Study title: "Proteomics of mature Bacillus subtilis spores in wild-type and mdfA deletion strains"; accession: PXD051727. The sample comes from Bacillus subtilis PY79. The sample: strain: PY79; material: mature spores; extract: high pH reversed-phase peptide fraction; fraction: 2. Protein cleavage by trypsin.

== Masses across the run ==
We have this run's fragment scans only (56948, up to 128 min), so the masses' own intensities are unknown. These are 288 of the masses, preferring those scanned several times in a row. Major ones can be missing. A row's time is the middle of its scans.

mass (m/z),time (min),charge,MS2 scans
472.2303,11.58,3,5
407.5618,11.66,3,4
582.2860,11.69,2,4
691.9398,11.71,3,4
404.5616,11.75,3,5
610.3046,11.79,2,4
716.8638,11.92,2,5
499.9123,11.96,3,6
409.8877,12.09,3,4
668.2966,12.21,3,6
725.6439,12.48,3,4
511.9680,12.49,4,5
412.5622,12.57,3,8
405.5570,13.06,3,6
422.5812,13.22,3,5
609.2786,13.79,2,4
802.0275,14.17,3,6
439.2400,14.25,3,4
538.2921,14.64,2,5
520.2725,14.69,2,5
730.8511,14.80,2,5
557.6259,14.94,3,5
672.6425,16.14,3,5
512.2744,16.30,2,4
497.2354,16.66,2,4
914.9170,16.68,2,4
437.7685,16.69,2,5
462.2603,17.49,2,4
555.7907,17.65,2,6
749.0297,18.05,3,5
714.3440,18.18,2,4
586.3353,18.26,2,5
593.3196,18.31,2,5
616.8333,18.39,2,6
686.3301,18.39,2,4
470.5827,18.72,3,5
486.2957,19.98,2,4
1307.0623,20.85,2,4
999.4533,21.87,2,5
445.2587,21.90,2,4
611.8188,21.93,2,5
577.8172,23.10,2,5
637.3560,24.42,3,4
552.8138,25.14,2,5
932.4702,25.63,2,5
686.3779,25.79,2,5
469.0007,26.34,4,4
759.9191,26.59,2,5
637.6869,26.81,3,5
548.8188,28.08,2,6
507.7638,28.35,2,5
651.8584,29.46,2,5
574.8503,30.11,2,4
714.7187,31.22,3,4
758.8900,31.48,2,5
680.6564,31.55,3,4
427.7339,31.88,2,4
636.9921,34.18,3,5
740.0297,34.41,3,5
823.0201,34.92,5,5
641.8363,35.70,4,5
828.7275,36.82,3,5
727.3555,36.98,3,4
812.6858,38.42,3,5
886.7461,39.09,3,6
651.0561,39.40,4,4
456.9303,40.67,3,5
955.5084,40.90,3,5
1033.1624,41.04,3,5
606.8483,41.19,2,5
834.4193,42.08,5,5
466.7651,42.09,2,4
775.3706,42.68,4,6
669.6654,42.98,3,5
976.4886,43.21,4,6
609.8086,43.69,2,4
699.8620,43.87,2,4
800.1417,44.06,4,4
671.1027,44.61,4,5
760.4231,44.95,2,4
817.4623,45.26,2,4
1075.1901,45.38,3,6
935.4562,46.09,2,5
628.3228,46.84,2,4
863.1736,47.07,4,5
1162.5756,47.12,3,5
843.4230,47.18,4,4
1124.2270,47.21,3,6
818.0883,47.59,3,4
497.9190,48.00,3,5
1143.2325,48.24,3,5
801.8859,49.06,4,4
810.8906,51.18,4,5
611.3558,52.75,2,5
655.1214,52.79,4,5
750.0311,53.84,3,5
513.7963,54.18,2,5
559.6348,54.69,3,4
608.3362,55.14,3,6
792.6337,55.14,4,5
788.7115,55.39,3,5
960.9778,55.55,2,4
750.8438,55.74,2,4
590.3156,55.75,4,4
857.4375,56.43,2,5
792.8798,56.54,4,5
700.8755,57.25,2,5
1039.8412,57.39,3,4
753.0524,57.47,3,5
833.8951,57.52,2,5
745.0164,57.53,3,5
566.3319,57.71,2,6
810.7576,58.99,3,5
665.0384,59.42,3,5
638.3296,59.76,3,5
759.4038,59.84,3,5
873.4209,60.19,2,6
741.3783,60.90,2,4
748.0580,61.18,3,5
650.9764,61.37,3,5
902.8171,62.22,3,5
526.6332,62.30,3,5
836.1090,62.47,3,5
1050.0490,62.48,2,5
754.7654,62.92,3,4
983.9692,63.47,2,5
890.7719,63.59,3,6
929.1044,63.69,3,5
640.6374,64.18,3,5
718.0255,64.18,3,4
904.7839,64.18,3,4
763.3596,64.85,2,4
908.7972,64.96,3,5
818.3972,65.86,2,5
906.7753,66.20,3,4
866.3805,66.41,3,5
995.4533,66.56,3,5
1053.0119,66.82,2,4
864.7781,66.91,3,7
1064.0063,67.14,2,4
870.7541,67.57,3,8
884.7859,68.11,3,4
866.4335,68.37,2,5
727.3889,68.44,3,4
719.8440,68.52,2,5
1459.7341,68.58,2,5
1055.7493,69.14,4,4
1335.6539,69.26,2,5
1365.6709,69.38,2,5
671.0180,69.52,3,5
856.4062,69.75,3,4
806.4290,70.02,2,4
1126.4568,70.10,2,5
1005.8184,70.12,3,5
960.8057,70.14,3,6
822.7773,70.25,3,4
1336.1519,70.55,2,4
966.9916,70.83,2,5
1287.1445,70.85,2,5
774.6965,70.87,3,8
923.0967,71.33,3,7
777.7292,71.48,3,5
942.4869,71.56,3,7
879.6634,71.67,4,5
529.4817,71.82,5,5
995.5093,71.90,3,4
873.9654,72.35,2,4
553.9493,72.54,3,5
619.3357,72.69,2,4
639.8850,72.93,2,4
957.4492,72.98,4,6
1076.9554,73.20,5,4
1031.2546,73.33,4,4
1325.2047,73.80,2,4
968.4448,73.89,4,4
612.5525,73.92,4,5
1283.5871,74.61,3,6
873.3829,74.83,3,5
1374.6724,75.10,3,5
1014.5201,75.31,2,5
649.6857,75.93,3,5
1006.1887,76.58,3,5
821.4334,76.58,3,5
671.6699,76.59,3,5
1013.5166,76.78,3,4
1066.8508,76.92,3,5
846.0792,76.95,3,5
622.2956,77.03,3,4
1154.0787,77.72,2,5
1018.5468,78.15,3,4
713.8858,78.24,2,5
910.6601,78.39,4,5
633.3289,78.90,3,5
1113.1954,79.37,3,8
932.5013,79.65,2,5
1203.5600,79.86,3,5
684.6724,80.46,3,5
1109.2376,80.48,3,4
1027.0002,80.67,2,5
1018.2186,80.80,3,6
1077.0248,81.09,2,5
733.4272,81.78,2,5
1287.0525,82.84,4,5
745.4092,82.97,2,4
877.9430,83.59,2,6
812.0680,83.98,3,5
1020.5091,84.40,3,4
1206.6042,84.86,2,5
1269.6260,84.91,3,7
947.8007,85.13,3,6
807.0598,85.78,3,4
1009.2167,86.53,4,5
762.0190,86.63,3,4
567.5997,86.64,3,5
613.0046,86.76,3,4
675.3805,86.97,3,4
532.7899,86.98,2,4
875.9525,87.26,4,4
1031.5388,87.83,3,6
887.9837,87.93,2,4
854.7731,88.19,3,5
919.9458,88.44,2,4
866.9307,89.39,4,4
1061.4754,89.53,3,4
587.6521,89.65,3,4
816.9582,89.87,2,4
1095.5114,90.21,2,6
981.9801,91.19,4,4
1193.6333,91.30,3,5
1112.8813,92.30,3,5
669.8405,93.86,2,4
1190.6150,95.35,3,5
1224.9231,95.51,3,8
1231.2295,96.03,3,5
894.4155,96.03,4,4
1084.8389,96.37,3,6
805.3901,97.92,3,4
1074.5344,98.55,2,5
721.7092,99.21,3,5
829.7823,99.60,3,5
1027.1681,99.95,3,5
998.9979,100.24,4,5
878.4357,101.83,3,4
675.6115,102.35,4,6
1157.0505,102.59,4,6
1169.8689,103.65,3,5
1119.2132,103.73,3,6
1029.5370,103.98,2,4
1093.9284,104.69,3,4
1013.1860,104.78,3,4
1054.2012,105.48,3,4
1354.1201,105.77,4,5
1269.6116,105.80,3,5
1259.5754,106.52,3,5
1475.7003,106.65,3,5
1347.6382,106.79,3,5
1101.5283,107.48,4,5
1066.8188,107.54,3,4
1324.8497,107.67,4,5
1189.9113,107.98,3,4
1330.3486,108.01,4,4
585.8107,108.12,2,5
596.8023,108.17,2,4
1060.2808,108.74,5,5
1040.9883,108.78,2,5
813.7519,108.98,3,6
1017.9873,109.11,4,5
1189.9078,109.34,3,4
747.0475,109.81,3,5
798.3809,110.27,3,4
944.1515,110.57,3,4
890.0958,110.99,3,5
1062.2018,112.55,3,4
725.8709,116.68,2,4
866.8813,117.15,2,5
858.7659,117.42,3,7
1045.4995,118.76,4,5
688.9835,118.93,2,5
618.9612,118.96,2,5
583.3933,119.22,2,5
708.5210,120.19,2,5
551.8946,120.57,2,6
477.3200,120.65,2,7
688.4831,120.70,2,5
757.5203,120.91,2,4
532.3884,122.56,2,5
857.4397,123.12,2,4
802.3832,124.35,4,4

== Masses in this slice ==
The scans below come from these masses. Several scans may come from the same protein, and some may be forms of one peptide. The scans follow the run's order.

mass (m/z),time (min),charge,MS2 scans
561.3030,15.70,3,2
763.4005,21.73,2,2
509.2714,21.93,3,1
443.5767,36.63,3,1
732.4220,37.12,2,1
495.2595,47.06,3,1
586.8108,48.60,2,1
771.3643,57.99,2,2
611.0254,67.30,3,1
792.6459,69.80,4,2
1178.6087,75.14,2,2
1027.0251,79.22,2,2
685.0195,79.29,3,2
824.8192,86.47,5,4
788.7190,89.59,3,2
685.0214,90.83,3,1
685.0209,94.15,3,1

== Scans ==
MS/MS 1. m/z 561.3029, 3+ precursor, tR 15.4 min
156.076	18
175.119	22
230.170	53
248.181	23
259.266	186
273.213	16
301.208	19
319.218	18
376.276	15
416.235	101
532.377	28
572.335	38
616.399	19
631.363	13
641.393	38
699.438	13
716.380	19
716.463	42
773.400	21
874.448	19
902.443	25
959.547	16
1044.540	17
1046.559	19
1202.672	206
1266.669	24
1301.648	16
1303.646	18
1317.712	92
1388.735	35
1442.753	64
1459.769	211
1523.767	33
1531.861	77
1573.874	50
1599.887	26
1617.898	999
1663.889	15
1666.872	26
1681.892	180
Peak labels: 175.119 -> y1; 532.377 -> y2; 1266.669 -> y10; 301.208 -> b1; 416.235 -> b2; 716.380 -> b6; 773.400 -> b7; 902.443 -> b8; 616.399 -> y3-NH3; 716.463 -> y4-CH4SO; 959.547 -> y7-CH4SO; 1202.672 -> y10-CH4SO; 273.213 -> a1; 874.448 -> a8; 1681.892 -> p; 230.170 -> tag ion
Candidates, best first:
1) (tmt)-AN(deam)GSVGGEM(ox)TK(tmt)R (90%)
Source protein: Small, acid-soluble spore protein D (sspD, P04833)

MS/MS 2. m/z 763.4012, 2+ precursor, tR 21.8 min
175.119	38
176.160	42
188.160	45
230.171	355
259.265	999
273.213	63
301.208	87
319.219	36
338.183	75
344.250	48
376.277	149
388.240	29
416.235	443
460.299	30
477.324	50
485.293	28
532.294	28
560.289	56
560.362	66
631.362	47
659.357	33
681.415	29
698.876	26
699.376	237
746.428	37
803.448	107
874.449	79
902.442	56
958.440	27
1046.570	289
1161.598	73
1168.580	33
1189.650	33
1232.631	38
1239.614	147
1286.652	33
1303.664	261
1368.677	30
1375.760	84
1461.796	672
Compared with scan 1, this peptide measures about 156.10 Da lighter. The peaks in common include scan 1's b1, b2 and b8. Shifted by that mass: that scan's b6 to 560.289 (b4 here), y2 to 376.277 (y1 here).
Peak labels: 376.277 -> y1; 477.324 -> y2; 301.208 -> b1; 416.235 -> b2; 560.289 -> b4; 659.357 -> b5; 902.442 -> b8; 460.299 -> y2-NH3; 560.362 -> y3-CH4SO; 746.428 -> y5-CH4SO; 803.448 -> y6-CH4SO; 1046.570 -> y9-CH4SO; 1161.598 -> y10-CH4SO; 273.213 -> a1; 388.240 -> a2; 532.294 -> a4; 631.362 -> a5; 874.449 -> a8; 230.171 -> tag ion
Candidates, best first:
1) (tmt)-AN(deam)GSVGGEM(ox)TK(tmt) (99%)
Source protein: Small, acid-soluble spore protein D (sspD, P04833)

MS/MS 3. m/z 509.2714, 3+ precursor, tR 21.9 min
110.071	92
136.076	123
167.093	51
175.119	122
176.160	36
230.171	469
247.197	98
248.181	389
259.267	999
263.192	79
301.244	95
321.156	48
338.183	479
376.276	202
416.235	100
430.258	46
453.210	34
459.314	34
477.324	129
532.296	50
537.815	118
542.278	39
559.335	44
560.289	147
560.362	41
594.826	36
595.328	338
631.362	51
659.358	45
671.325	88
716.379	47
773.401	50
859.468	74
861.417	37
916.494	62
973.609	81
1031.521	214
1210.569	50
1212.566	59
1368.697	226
Same neutral mass as scan 2, at another charge and at about the same time. Shared peaks include that scan's b2, b4, b5, y1 and y2.
Peak labels: 376.276 -> y1; 477.324 -> y2; 416.235 -> b2; 560.289 -> b4; 659.358 -> b5; 716.379 -> b6; 773.401 -> b7; 459.314 -> y2-H2O; 560.362 -> y3-CH4SO; 542.278 -> b4-H2O; 532.296 -> a4; 631.362 -> a5; 230.171 -> tag ion
Candidates, best first:
1) (tmt)-AN(deam)GSVGGEM(ox)TK(tmt) (90%)
Source protein: Small, acid-soluble spore protein D (sspD, P04833)

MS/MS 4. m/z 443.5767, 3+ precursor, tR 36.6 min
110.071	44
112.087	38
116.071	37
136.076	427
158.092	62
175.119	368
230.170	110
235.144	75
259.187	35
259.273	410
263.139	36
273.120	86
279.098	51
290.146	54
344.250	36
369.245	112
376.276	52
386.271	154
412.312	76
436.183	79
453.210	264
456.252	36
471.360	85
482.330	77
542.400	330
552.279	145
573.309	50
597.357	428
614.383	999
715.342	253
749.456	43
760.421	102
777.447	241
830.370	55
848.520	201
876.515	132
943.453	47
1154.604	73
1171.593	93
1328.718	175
Peak labels: 175.119 -> y1; 290.146 -> y2; 453.210 -> y3; 552.279 -> y4; 715.342 -> y5; 830.370 -> y6; 943.453 -> y7; 386.271 -> b1; 614.383 -> b3; 777.447 -> b4; 876.515 -> b5; 1154.604 -> b7; 158.092 -> y1-NH3; 273.120 -> y2-NH3; 436.183 -> y3-NH3; 482.330 -> b2-NH3; 597.357 -> b3-NH3; 760.421 -> b4-NH3; 471.360 -> a2; 749.456 -> a4; 848.520 -> a5; 1328.718 -> p; 235.144 -> int. YV-CO; 263.139 -> int. YV; 279.098 -> int. DY; 112.087 -> imm. R-NH3; 136.076 -> imm. Y; 230.170 -> tag ion
Candidates, best first:
1) (tmt)-RLDYVYDR (99%)
Source protein: Probable N-acetyl-LL-diaminopimelate aminotransferase (dapX, P16524)

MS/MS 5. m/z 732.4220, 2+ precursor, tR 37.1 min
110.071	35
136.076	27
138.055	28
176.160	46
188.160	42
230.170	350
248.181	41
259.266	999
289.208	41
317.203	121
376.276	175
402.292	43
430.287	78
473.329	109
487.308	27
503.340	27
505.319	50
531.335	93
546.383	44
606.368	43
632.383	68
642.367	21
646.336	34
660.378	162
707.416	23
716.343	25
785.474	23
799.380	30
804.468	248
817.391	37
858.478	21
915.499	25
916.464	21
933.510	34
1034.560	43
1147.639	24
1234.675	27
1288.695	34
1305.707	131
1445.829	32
Peak labels: 376.276 -> y1; 505.319 -> y2; 606.368 -> y3; 707.416 -> y4; 804.468 -> y5; 933.510 -> y6; 1034.560 -> y7; 1147.639 -> y8; 317.203 -> b1; 430.287 -> b2; 531.335 -> b3; 660.378 -> b4; 858.478 -> b6; 487.308 -> y2-H2O; 915.499 -> y6-H2O; 642.367 -> b4-H2O; 289.208 -> a1; 402.292 -> a2; 503.340 -> a3; 632.383 -> a4; 230.170 -> tag ion
Candidates, best first:
1) (tmt)-SLTEPTTEK(tmt) (99%)
Source protein: Spore germination protein A1 (gerAA, P07868)
Another precursor seems to contribute: (tmt)-EDNQTVYGM(ox)QPSQPK(tmt) (3+, m/z 732.71): 473.329 -> y2; 716.343 -> b4; 785.474 -> y5; 817.391 -> b5; 916.464 -> b6

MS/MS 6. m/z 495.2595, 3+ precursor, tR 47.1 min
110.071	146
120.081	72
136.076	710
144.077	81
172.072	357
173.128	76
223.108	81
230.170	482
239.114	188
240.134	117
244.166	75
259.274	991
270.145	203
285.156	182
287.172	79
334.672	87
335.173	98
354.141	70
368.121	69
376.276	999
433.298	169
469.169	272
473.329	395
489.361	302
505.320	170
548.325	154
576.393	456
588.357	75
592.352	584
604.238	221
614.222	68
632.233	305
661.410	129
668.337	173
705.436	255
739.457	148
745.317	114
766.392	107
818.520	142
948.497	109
Peak labels: 376.276 -> y1; 489.361 -> y2; 576.393 -> y3; 739.457 -> y4; 239.114 -> b2; 354.141 -> b3; 469.169 -> b4; 632.233 -> b5; 745.317 -> b6; 614.222 -> b5-H2O; 604.238 -> a5; 368.121 -> int. HDD; 110.071 -> imm. H; 136.076 -> imm. Y; 230.170 -> tag ion
Candidates, best first:
1) THDDYIYSLK(tmt) (99%)
Source protein: 2,3-dihydroxybenzoate-AMP ligase (dhbE, P40871)

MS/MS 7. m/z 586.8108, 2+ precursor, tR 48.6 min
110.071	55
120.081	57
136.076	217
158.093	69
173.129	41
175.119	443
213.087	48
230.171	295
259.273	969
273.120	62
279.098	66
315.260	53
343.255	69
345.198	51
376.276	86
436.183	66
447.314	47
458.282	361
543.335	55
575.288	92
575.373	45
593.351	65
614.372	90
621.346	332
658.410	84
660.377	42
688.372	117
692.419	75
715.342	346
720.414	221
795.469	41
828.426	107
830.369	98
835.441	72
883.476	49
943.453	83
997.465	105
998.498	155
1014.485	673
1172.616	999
Compared with scan 4, this peptide measures about 156.10 Da lighter. Recurring here: scan 4's y1, y5 and y6. Moved by the same mass: scan 4's b3 to 458.282 (b2 here), b4 to 621.346 (b3 here), b5 to 720.414 (b4 here), b7 to 998.498 (b6 here).
Peak labels: 175.119 -> y1; 715.342 -> y5; 830.369 -> y6; 343.255 -> b1; 458.282 -> b2; 621.346 -> b3; 720.414 -> b4; 883.476 -> b5; 998.498 -> b6; 158.093 -> y1-NH3; 273.120 -> y2-NH3; 436.183 -> y3-NH3; 315.260 -> a1; 593.351 -> a3; 692.419 -> a4; 1172.616 -> p; 136.076 -> imm. Y; 230.171 -> tag ion
Candidates, best first:
1) (tmt)-LDYVYDR (99%)
Source protein: Probable N-acetyl-LL-diaminopimelate aminotransferase (dapX, P16524)

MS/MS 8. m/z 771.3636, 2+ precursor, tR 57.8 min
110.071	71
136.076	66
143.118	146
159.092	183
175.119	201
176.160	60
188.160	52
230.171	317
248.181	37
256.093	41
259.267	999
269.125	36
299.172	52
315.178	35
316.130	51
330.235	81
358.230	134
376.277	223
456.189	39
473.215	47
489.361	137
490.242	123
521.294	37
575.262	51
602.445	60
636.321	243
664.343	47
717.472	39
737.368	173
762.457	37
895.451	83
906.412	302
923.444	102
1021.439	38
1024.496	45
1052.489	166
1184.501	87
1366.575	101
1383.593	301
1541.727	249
Peak labels: 175.119 -> y1; 490.242 -> y3; 906.412 -> y6; 1021.439 -> y7; 1184.501 -> y8; 358.230 -> b1; 521.294 -> b2; 636.321 -> b3; 737.368 -> b4; 923.444 -> b5; 1052.489 -> b6; 473.215 -> y3-NH3; 330.235 -> a1; 895.451 -> a5; 1024.496 -> a6; 1541.727 -> p; 136.076 -> imm. Y; 159.092 -> imm. W; 230.171 -> tag ion
Candidates, best first:
1) (tmt)-QYDTWEWER (99%)
Source protein: Oligoribonuclease NrnB (nrnB, O31824)

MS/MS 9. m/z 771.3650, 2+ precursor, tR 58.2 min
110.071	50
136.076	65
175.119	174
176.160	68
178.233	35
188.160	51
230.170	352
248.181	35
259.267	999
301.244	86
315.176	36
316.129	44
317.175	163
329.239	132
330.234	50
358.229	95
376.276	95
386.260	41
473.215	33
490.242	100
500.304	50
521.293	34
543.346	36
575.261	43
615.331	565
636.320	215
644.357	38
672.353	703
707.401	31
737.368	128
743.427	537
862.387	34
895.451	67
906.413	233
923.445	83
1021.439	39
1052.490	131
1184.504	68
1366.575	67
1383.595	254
Same precursor as scan 8 and at about the same time. The peaks in common include scan 8's b4, b5, b6, y1, y3, y6, y7 and y8.
Peak labels: 175.119 -> y1; 490.242 -> y3; 906.413 -> y6; 1021.439 -> y7; 1184.504 -> y8; 358.229 -> b1; 521.293 -> b2; 636.320 -> b3; 737.368 -> b4; 923.445 -> b5; 1052.490 -> b6; 473.215 -> y3-NH3; 330.234 -> a1; 895.451 -> a5; 136.076 -> imm. Y; 230.170 -> tag ion
Candidates, best first:
1) (tmt)-QYDTWEWER (99%)
Source protein: Oligoribonuclease NrnB (nrnB, O31824)

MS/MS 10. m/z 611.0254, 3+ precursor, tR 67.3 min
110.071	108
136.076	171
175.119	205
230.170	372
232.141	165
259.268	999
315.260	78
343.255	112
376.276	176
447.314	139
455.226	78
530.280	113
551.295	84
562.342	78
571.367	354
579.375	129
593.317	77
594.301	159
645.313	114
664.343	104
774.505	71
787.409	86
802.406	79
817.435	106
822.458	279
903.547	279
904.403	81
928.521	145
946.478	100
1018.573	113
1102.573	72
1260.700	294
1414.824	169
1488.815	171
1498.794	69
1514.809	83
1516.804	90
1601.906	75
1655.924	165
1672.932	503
Peak labels: 175.119 -> y1; 774.505 -> y4; 903.547 -> y5; 1018.573 -> y6; 1260.700 -> y8; 1488.815 -> y10; 343.255 -> b1; 571.367 -> b3; 928.521 -> b6; 1414.824 -> b8; 315.260 -> a1; 230.170 -> tag ion
Candidates, best first:
1) (tmt)-LLDLEDEK(tmt)IER (99%)
Source protein: Oligoribonuclease NrnB (nrnB, O31824)
Another precursor seems to contribute: (tmt)-LIDMDEVGQEAVQR (3+, m/z 611.32): 787.409 -> y7; 817.435 -> b5; 946.478 -> b6; 1102.573 -> b8

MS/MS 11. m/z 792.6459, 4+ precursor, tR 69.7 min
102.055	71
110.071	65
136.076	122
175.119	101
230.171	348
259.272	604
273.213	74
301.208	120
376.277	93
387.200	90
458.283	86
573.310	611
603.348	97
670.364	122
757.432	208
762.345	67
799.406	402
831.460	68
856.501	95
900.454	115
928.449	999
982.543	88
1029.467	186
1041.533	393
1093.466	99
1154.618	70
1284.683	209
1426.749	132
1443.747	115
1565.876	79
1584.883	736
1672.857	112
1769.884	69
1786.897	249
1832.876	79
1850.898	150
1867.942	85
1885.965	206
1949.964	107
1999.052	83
Peak labels: 175.119 -> y1; 458.283 -> b2; 573.310 -> b3; 670.364 -> b4; 799.406 -> b5; 928.449 -> b6; 1041.533 -> b7; 1154.618 -> b8; 387.200 -> y3-CH4SO; 762.345 -> y6-CH4SO; 1093.466 -> y9-CH4SO; 1850.898 -> y14-CH4SO; 1949.964 -> y15-CH4SO; 900.454 -> a6; 102.055 -> imm. E; 136.076 -> imm. Y; 230.171 -> tag ion
Candidates, best first:
1) (tmt)-LDDPEEIIVNTQGK(tmt)PM(ox)SPYDEM(ox)R (90%)
Source protein: 2,3-dihydroxybenzoate-AMP ligase (dhbE, P40871)

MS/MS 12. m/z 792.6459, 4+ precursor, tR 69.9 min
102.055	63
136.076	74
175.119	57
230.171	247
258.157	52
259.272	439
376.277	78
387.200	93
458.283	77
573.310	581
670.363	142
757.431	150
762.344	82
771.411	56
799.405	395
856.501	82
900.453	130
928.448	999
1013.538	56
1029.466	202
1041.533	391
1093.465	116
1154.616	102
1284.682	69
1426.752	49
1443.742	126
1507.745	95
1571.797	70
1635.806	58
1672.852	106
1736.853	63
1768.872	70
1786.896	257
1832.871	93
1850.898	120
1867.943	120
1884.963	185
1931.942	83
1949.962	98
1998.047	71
Same precursor as scan 11 and at about the same time. Recurring here: scan 11's b2, b3, b4, b5, b6, b7, b8 and y1.
Peak labels: 175.119 -> y1; 458.283 -> b2; 573.310 -> b3; 670.363 -> b4; 799.405 -> b5; 928.448 -> b6; 1041.533 -> b7; 1154.616 -> b8; 258.157 -> y2-CH4SO; 387.200 -> y3-CH4SO; 762.344 -> y6-CH4SO; 1093.465 -> y9-CH4SO; 1507.745 -> y11-CH4SO; 1635.806 -> y12-CH4SO; 1736.853 -> y13-CH4SO; 1850.898 -> y14-CH4SO; 1949.962 -> y15-CH4SO; 771.411 -> a5; 900.453 -> a6; 1013.538 -> a7; 102.055 -> imm. E; 136.076 -> imm. Y; 230.171 -> tag ion
Candidates, best first:
1) (tmt)-LDDPEEIIVNTQGK(tmt)PM(ox)SPYDEM(ox)R (90%)
Source protein: 2,3-dihydroxybenzoate-AMP ligase (dhbE, P40871)

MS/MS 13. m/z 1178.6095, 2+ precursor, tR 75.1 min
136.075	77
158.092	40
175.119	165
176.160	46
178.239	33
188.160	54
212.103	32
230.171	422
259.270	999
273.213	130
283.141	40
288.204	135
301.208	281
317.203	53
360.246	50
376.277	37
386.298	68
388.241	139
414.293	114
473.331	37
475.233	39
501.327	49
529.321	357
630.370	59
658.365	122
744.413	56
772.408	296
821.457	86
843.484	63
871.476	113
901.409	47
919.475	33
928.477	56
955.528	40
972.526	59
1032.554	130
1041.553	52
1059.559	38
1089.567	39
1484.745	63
Peak labels: 175.119 -> y1; 288.204 -> y2; 821.457 -> y7; 1032.554 -> y9; 1484.745 -> y13; 301.208 -> b1; 414.293 -> b2; 529.321 -> b3; 658.365 -> b4; 772.408 -> b5; 871.476 -> b6; 972.526 -> b7; 1059.559 -> b8; 158.092 -> y1-NH3; 1041.553 -> b8-H2O; 273.213 -> a1; 386.298 -> a2; 501.327 -> a3; 630.370 -> a4; 744.413 -> a5; 843.484 -> a6; 212.103 -> int. PN; 283.141 -> int. PNA; 136.075 -> imm. Y; 230.171 -> tag ion
Candidates, best first:
1) (tmt)-AIDENVTSYTPNAGYLELR at M+1 (99%)
Source protein: Probable N-acetyl-LL-diaminopimelate aminotransferase (dapX, P16524)

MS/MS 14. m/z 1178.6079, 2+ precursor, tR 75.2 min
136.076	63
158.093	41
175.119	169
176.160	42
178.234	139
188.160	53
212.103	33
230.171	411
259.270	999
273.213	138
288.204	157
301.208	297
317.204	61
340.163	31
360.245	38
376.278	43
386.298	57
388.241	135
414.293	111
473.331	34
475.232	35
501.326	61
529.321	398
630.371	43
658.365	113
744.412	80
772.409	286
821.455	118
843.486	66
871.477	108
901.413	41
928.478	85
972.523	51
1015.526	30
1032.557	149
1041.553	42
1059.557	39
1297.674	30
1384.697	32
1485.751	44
Peak labels: 175.119 -> y1; 288.204 -> y2; 821.455 -> y7; 1032.557 -> y9; 301.208 -> b1; 414.293 -> b2; 529.321 -> b3; 658.365 -> b4; 772.409 -> b5; 871.477 -> b6; 972.523 -> b7; 1059.557 -> b8; 158.093 -> y1-NH3; 1015.526 -> y9-NH3; 1041.553 -> b8-H2O; 273.213 -> a1; 386.298 -> a2; 501.326 -> a3; 630.371 -> a4; 744.412 -> a5; 843.486 -> a6; 212.103 -> int. PN; 340.163 -> int. PNAG; 136.076 -> imm. Y; 230.171 -> tag ion
Candidates, best first:
1) (tmt)-AIDENVTSYTPNAGYLELR at M+1 (99%)
Source protein: Probable N-acetyl-LL-diaminopimelate aminotransferase (dapX, P16524)

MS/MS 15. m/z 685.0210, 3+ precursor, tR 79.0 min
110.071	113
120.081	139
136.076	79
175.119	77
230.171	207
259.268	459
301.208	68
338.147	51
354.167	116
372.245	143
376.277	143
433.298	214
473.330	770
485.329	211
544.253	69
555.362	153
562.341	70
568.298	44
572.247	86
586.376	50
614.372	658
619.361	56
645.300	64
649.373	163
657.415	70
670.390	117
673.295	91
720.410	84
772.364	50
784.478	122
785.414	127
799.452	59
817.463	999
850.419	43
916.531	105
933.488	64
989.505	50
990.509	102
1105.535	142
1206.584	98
Peak labels: 175.119 -> y1; 619.361 -> y5; 301.208 -> b1; 372.245 -> b2; 485.329 -> b3; 614.372 -> b4; 784.478 -> b6; 555.362 -> y5-CH4SO; 670.390 -> y6-CH4SO; 785.414 -> y7-CH4SO; 989.505 -> y9-CH4SO; 586.376 -> a4; 120.081 -> imm. F; 230.171 -> tag ion
Candidates, best first:
1) (tmt)-AALEAVTN(deam)GFDDALIM(ox)R (65%)
Source protein: Probable N-acetyl-LL-diaminopimelate aminotransferase (dapX, P16524), if the peptide is right

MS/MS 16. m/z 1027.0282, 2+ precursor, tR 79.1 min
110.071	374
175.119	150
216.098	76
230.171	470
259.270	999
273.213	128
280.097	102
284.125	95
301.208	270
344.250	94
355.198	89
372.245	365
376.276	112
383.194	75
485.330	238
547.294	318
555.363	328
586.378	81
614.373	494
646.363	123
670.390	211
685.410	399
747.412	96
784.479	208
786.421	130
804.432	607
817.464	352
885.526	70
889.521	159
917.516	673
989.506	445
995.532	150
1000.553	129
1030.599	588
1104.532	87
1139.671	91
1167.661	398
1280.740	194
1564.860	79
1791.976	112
Peak labels: 175.119 -> y1; 301.208 -> b1; 372.245 -> b2; 485.330 -> b3; 614.373 -> b4; 685.410 -> b5; 784.479 -> b6; 885.526 -> b7; 1000.553 -> b8; 555.363 -> y5-CH4SO; 670.390 -> y6-CH4SO; 989.506 -> y9-CH4SO; 1104.532 -> y10-CH4SO; 273.213 -> a1; 344.250 -> a2; 586.378 -> a4; 230.171 -> tag ion
Candidates, best first:
1) (tmt)-AALEAVTN(deam)GFDDALIM(ox)R (98%)
Source protein: Probable N-acetyl-LL-diaminopimelate aminotransferase (dapX, P16524)

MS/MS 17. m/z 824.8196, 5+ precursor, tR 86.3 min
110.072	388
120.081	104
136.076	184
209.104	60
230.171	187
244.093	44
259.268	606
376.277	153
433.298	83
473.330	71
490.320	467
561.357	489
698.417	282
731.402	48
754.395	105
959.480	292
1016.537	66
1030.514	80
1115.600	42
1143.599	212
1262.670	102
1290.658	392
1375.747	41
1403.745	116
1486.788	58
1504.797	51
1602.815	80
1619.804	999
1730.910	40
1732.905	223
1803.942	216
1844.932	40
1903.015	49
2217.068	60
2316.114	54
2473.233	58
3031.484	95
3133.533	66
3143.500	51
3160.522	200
Peak labels: 376.277 -> y1; 433.298 -> y2; 490.320 -> y3; 561.357 -> y4; 698.417 -> y5; 1730.910 -> y13; 1844.932 -> y14; 2217.068 -> y17; 2316.114 -> y18; 959.480 -> b6; 1030.514 -> b7; 1143.599 -> b8; 1290.658 -> b9; 1403.745 -> b10; 1504.797 -> b11; 1619.804 -> b12; 1732.905 -> b13; 1803.942 -> b14; 1903.015 -> b15; 1486.788 -> b11-H2O; 1602.815 -> b12-NH3; 1115.600 -> a8; 1262.670 -> a9; 1375.747 -> a10; 209.104 -> int. HA; 244.093 -> int. QD; 110.072 -> imm. H; 120.081 -> imm. F; 136.076 -> imm. Y; 230.171 -> tag ion
Candidates, best first:
1) (tmt)-ESNRQDALFITDLAVNEENEERLNEYVHAGGK(tmt) at M+1 (40%)
2) (tmt)-ESNRQDALFITDLAVNEEN(deam)EERLNEYVHAGGK(tmt) (20%)
3) (tmt)-ESNRQDALFITDLAVN(deam)EENEERLNEYVHAGGK(tmt) (20%)
4) (tmt)-ESNRQDALFITDLAVNEENEERLN(deam)EYVHAGGK(tmt) (15%)
Source protein: Oligoribonuclease NrnB (nrnB, O31824)

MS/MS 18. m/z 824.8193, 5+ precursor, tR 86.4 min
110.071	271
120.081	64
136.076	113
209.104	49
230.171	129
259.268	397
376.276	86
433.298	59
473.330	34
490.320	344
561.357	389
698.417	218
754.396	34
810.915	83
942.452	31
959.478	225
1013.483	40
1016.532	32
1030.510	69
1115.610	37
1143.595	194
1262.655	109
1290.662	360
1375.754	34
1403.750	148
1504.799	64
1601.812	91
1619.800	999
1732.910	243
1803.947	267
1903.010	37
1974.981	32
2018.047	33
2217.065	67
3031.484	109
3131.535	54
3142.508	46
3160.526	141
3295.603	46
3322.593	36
Peak labels: 376.276 -> y1; 433.298 -> y2; 490.320 -> y3; 561.357 -> y4; 698.417 -> y5; 1974.981 -> y15; 959.478 -> b6; 1030.510 -> b7; 1143.595 -> b8; 1290.662 -> b9; 1403.750 -> b10; 1504.799 -> b11; 1732.910 -> b13; 1803.947 -> b14; 1903.010 -> b15; 3031.484 -> b24; 3160.526 -> b25; 942.452 -> b6-NH3; 1013.483 -> b7-NH3; 1601.812 -> b12-H2O; 3142.508 -> b25-H2O; 1115.610 -> a8; 1375.754 -> a10; 209.104 -> int. HA; 110.071 -> imm. H; 120.081 -> imm. F; 136.076 -> imm. Y; 230.171 -> tag ion
Candidates, best first:
1) (tmt)-ESNRQDALFITDLAVNEENEERLN(deam)EYVHAGGK(tmt) (35%)
2) (tmt)-ESNRQDALFITDLAVN(deam)EENEERLNEYVHAGGK(tmt) (35%)
3) (tmt)-ESNRQDALFITDLAVNEEN(deam)EERLNEYVHAGGK(tmt) (20%)
4) (tmt)-ESNRQDALFITDLAVNEENEERLNEYVHAGGK(tmt) at M+1 (5%)
Source protein: Oligoribonuclease NrnB (nrnB, O31824)

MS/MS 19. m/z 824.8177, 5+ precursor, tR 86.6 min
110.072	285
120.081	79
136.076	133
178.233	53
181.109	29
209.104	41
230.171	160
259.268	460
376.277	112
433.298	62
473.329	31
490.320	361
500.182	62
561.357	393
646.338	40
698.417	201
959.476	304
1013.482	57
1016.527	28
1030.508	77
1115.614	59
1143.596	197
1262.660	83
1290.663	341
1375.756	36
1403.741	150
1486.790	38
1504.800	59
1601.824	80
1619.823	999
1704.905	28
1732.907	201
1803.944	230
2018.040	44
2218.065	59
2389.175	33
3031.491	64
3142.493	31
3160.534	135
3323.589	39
Peak labels: 376.277 -> y1; 433.298 -> y2; 490.320 -> y3; 561.357 -> y4; 698.417 -> y5; 2218.065 -> y17; 959.476 -> b6; 1030.508 -> b7; 1143.596 -> b8; 1290.663 -> b9; 1403.741 -> b10; 1504.800 -> b11; 1619.823 -> b12; 1732.907 -> b13; 1803.944 -> b14; 2018.040 -> b16; 3031.491 -> b24; 3160.534 -> b25; 3323.589 -> b26; 1013.482 -> b7-NH3; 1486.790 -> b11-H2O; 1601.824 -> b12-H2O; 3142.493 -> b25-H2O; 1375.756 -> a10; 1704.905 -> a13; 181.109 -> int. HA-CO; 209.104 -> int. HA; 110.072 -> imm. H; 120.081 -> imm. F; 136.076 -> imm. Y; 230.171 -> tag ion
Candidates, best first:
1) (tmt)-ESNRQDALFITDLAVN(deam)EENEERLNEYVHAGGK(tmt) (60%)
2) (tmt)-ESNRQDALFITDLAVNEENEERLN(deam)EYVHAGGK(tmt) (25%)
3) (tmt)-ESNRQDALFITDLAVNEEN(deam)EERLNEYVHAGGK(tmt) (5%)
Source protein: Oligoribonuclease NrnB (nrnB, O31824)

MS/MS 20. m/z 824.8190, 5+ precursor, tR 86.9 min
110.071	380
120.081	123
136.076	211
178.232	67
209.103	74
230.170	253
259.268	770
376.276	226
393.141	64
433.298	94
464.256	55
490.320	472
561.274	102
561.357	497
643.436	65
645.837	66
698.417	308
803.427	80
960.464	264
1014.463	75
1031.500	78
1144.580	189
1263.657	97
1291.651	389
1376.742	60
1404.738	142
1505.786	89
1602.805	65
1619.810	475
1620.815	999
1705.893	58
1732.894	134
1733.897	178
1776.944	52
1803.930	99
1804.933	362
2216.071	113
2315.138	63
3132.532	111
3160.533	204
Peak labels: 376.276 -> y1; 433.298 -> y2; 490.320 -> y3; 561.357 -> y4; 698.417 -> y5; 561.274 -> b3; 960.464 -> b6; 1031.500 -> b7; 1144.580 -> b8; 1291.651 -> b9; 1404.738 -> b10; 1505.786 -> b11; 1620.815 -> b12; 1733.897 -> b13; 1804.933 -> b14; 3160.533 -> b25; 1014.463 -> b7-NH3; 1602.805 -> b12-H2O; 1263.657 -> a9; 1376.742 -> a10; 1705.893 -> a13; 1776.944 -> a14; 3132.532 -> a25; 209.103 -> int. HA; 110.071 -> imm. H; 120.081 -> imm. F; 136.076 -> imm. Y; 230.170 -> tag ion
Candidates, best first:
1) (tmt)-ESN(deam)RQDALFITDLAVNEENEERLNEYVHAGGK(tmt) (95%)
Source protein: Oligoribonuclease NrnB (nrnB, O31824)

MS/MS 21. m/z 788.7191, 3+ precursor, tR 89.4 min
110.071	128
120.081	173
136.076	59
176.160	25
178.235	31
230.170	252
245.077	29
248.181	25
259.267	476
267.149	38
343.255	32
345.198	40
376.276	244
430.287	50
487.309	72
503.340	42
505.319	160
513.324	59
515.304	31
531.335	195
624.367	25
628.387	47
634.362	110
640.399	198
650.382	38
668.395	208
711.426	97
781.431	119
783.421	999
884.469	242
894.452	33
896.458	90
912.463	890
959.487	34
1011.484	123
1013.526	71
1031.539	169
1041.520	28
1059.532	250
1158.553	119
Peak labels: 376.276 -> y1; 505.319 -> y2; 634.362 -> y3; 781.431 -> y4; 896.458 -> y5; 1011.484 -> y6; 1158.553 -> y7; 343.255 -> b1; 430.287 -> b2; 531.335 -> b3; 668.395 -> b4; 783.421 -> b5; 912.463 -> b6; 1059.532 -> b7; 487.309 -> y2-H2O; 513.324 -> b3-H2O; 650.382 -> b4-H2O; 894.452 -> b6-H2O; 1041.520 -> b7-H2O; 503.340 -> a3; 640.399 -> a4; 884.469 -> a6; 1031.539 -> a7; 245.077 -> int. DE; 110.071 -> imm. H; 120.081 -> imm. F; 230.170 -> tag ion
Candidates, best first:
1) (tmt)-LSTHDEFFFDDFEEK(tmt) (99%)
Source protein: Oligoribonuclease NrnB (nrnB, O31824)

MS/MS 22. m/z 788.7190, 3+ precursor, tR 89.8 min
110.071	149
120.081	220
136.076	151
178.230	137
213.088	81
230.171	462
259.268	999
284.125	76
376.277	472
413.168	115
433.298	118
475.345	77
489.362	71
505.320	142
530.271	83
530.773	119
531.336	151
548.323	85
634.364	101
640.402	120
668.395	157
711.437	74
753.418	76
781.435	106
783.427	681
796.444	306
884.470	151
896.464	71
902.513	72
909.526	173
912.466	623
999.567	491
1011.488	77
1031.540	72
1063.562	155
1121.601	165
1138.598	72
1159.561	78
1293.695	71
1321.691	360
Same precursor as scan 21 and at about the same time. Recurring here: scan 21's b5, b6, y1, y2, y3, y4, y5 and y6.
Peak labels: 376.277 -> y1; 505.320 -> y2; 634.364 -> y3; 781.435 -> y4; 896.464 -> y5; 1011.488 -> y6; 531.336 -> b3; 668.395 -> b4; 783.427 -> b5; 912.466 -> b6; 530.271 -> b7²⁺; 640.402 -> a4; 884.470 -> a6; 110.071 -> imm. H; 120.081 -> imm. F; 230.171 -> tag ion
Candidates, best first:
1) (tmt)-LSTHDEFFFDDFEEK(tmt) (99%)
Source protein: Oligoribonuclease NrnB (nrnB, O31824)

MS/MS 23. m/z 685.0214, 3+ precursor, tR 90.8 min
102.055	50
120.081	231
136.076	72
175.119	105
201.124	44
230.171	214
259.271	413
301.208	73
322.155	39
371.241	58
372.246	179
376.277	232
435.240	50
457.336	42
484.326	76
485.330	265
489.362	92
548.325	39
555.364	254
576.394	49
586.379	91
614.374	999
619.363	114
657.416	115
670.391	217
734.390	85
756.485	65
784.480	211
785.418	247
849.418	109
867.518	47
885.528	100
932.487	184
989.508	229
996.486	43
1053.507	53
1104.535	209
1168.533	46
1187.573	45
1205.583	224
Same neutral mass as scan 16, at another charge, but 12 min later. Shared peaks include that scan's b1, b2, b3, b4, b6, b7 and y1.
Peak labels: 175.119 -> y1; 322.155 -> y2; 435.240 -> y3; 548.325 -> y4; 619.363 -> y5; 734.390 -> y6; 849.418 -> y7; 996.486 -> y8; 1053.507 -> y9; 1168.533 -> y10; 301.208 -> b1; 372.246 -> b2; 485.330 -> b3; 614.374 -> b4; 784.480 -> b6; 885.528 -> b7; 371.241 -> y3-CH4SO; 484.326 -> y4-CH4SO; 555.364 -> y5-CH4SO; 670.391 -> y6-CH4SO; 785.418 -> y7-CH4SO; 932.487 -> y8-CH4SO; 989.508 -> y9-CH4SO; 1104.535 -> y10-CH4SO; 1205.583 -> y11-CH4SO; 867.518 -> b7-H2O; 457.336 -> a3; 586.379 -> a4; 756.485 -> a6; 201.124 -> int. VT; 102.055 -> imm. E; 120.081 -> imm. F; 230.171 -> tag ion
Candidates, best first:
1) (tmt)-AALEAVTN(deam)GFDDALIM(ox)R (99%)
Source protein: Probable N-acetyl-LL-diaminopimelate aminotransferase (dapX, P16524)

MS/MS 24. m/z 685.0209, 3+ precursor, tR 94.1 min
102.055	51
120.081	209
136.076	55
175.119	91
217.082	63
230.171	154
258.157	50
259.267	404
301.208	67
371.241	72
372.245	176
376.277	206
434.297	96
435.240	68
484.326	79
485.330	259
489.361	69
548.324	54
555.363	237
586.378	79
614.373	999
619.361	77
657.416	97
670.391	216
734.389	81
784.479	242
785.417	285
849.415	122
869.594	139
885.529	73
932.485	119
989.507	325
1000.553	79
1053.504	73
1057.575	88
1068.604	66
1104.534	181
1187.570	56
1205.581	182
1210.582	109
The same neutral mass as scan 16, at another charge, but 15 min later. Recurring here: scan 16's b1, b2, b3, b4, b6, b7, b8 and y1.
Peak labels: 175.119 -> y1; 435.240 -> y3; 548.324 -> y4; 619.361 -> y5; 734.389 -> y6; 849.415 -> y7; 1053.504 -> y9; 301.208 -> b1; 372.245 -> b2; 485.330 -> b3; 614.373 -> b4; 784.479 -> b6; 885.529 -> b7; 1000.553 -> b8; 1057.575 -> b9; 258.157 -> y2-CH4SO; 371.241 -> y3-CH4SO; 484.326 -> y4-CH4SO; 555.363 -> y5-CH4SO; 670.391 -> y6-CH4SO; 785.417 -> y7-CH4SO; 932.485 -> y8-CH4SO; 989.507 -> y9-CH4SO; 1104.534 -> y10-CH4SO; 1205.581 -> y11-CH4SO; 586.378 -> a4; 217.082 -> int. TN(deam); 102.055 -> imm. E; 120.081 -> imm. F; 230.171 -> tag ion
Candidates, best first:
1) (tmt)-AALEAVTN(deam)GFDDALIM(ox)R (99%)
Source protein: Probable N-acetyl-LL-diaminopimelate aminotransferase (dapX, P16524)

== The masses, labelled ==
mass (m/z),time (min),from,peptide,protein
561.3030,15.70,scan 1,(tmt)-AN(deam)GSVGGEM(ox)TK(tmt)R,sspD
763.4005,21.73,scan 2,(tmt)-AN(deam)GSVGGEM(ox)TK(tmt),sspD
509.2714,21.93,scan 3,(tmt)-AN(deam)GSVGGEM(ox)TK(tmt),sspD
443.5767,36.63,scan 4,(tmt)-RLDYVYDR,dapX
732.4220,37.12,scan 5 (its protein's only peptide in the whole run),(tmt)-SLTEPTTEK(tmt),gerAA (rests on one peptide)
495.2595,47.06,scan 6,THDDYIYSLK(tmt),dhbE
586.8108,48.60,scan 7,(tmt)-LDYVYDR,dapX
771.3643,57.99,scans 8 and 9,(tmt)-QYDTWEWER,nrnB
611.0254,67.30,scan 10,(tmt)-LLDLEDEK(tmt)IER,nrnB
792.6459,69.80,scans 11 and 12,(tmt)-LDDPEEIIVNTQGK(tmt)PM(ox)SPYDEM(ox)R,dhbE
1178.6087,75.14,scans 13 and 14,(tmt)-AIDENVTSYTPNAGYLELR at M+1,dapX
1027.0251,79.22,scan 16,(tmt)-AALEAVTN(deam)GFDDALIM(ox)R,dapX
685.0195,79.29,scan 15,(tmt)-AALEAVTN(deam)GFDDALIM(ox)R (uncertain),"dapX, if the peptide is right"
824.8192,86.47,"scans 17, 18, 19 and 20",(tmt)-ESN(deam)RQDALFITDLAVNEENEERLNEYVHAGGK(tmt),nrnB
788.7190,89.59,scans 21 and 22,(tmt)-LSTHDEFFFDDFEEK(tmt),nrnB
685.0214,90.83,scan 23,(tmt)-AALEAVTN(deam)GFDDALIM(ox)R,dapX
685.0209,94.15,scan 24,(tmt)-AALEAVTN(deam)GFDDALIM(ox)R,dapX

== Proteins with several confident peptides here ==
- Scans 1, 2 and 3: 2 peptides of Small, acid-soluble spore protein D (sspD, P04833). These scans cover residues 39-50 of its 64 residues.
- Scans 4, 7, 13, 14, 16, 23 and 24: 4 peptides of Probable N-acetyl-LL-diaminopimelate aminotransferase (dapX, P16524). These scans cover residues 53-71, 271-287 and 293-300 of its 393 residues. Scan 15 may belong here too.
- Scans 6, 11 and 12: 2 peptides of 2,3-dihydroxybenzoate-AMP ligase (dhbE, P40871). These scans cover residues 203-212 and 342-364 of its 539 residues.
- Scans 8, 9, 10, 17, 18, 19, 20, 21 and 22: 4 peptides of Oligoribonuclease NrnB (nrnB, O31824). These scans cover residues 50-81, 143-151 and 180-205 of its 399 residues.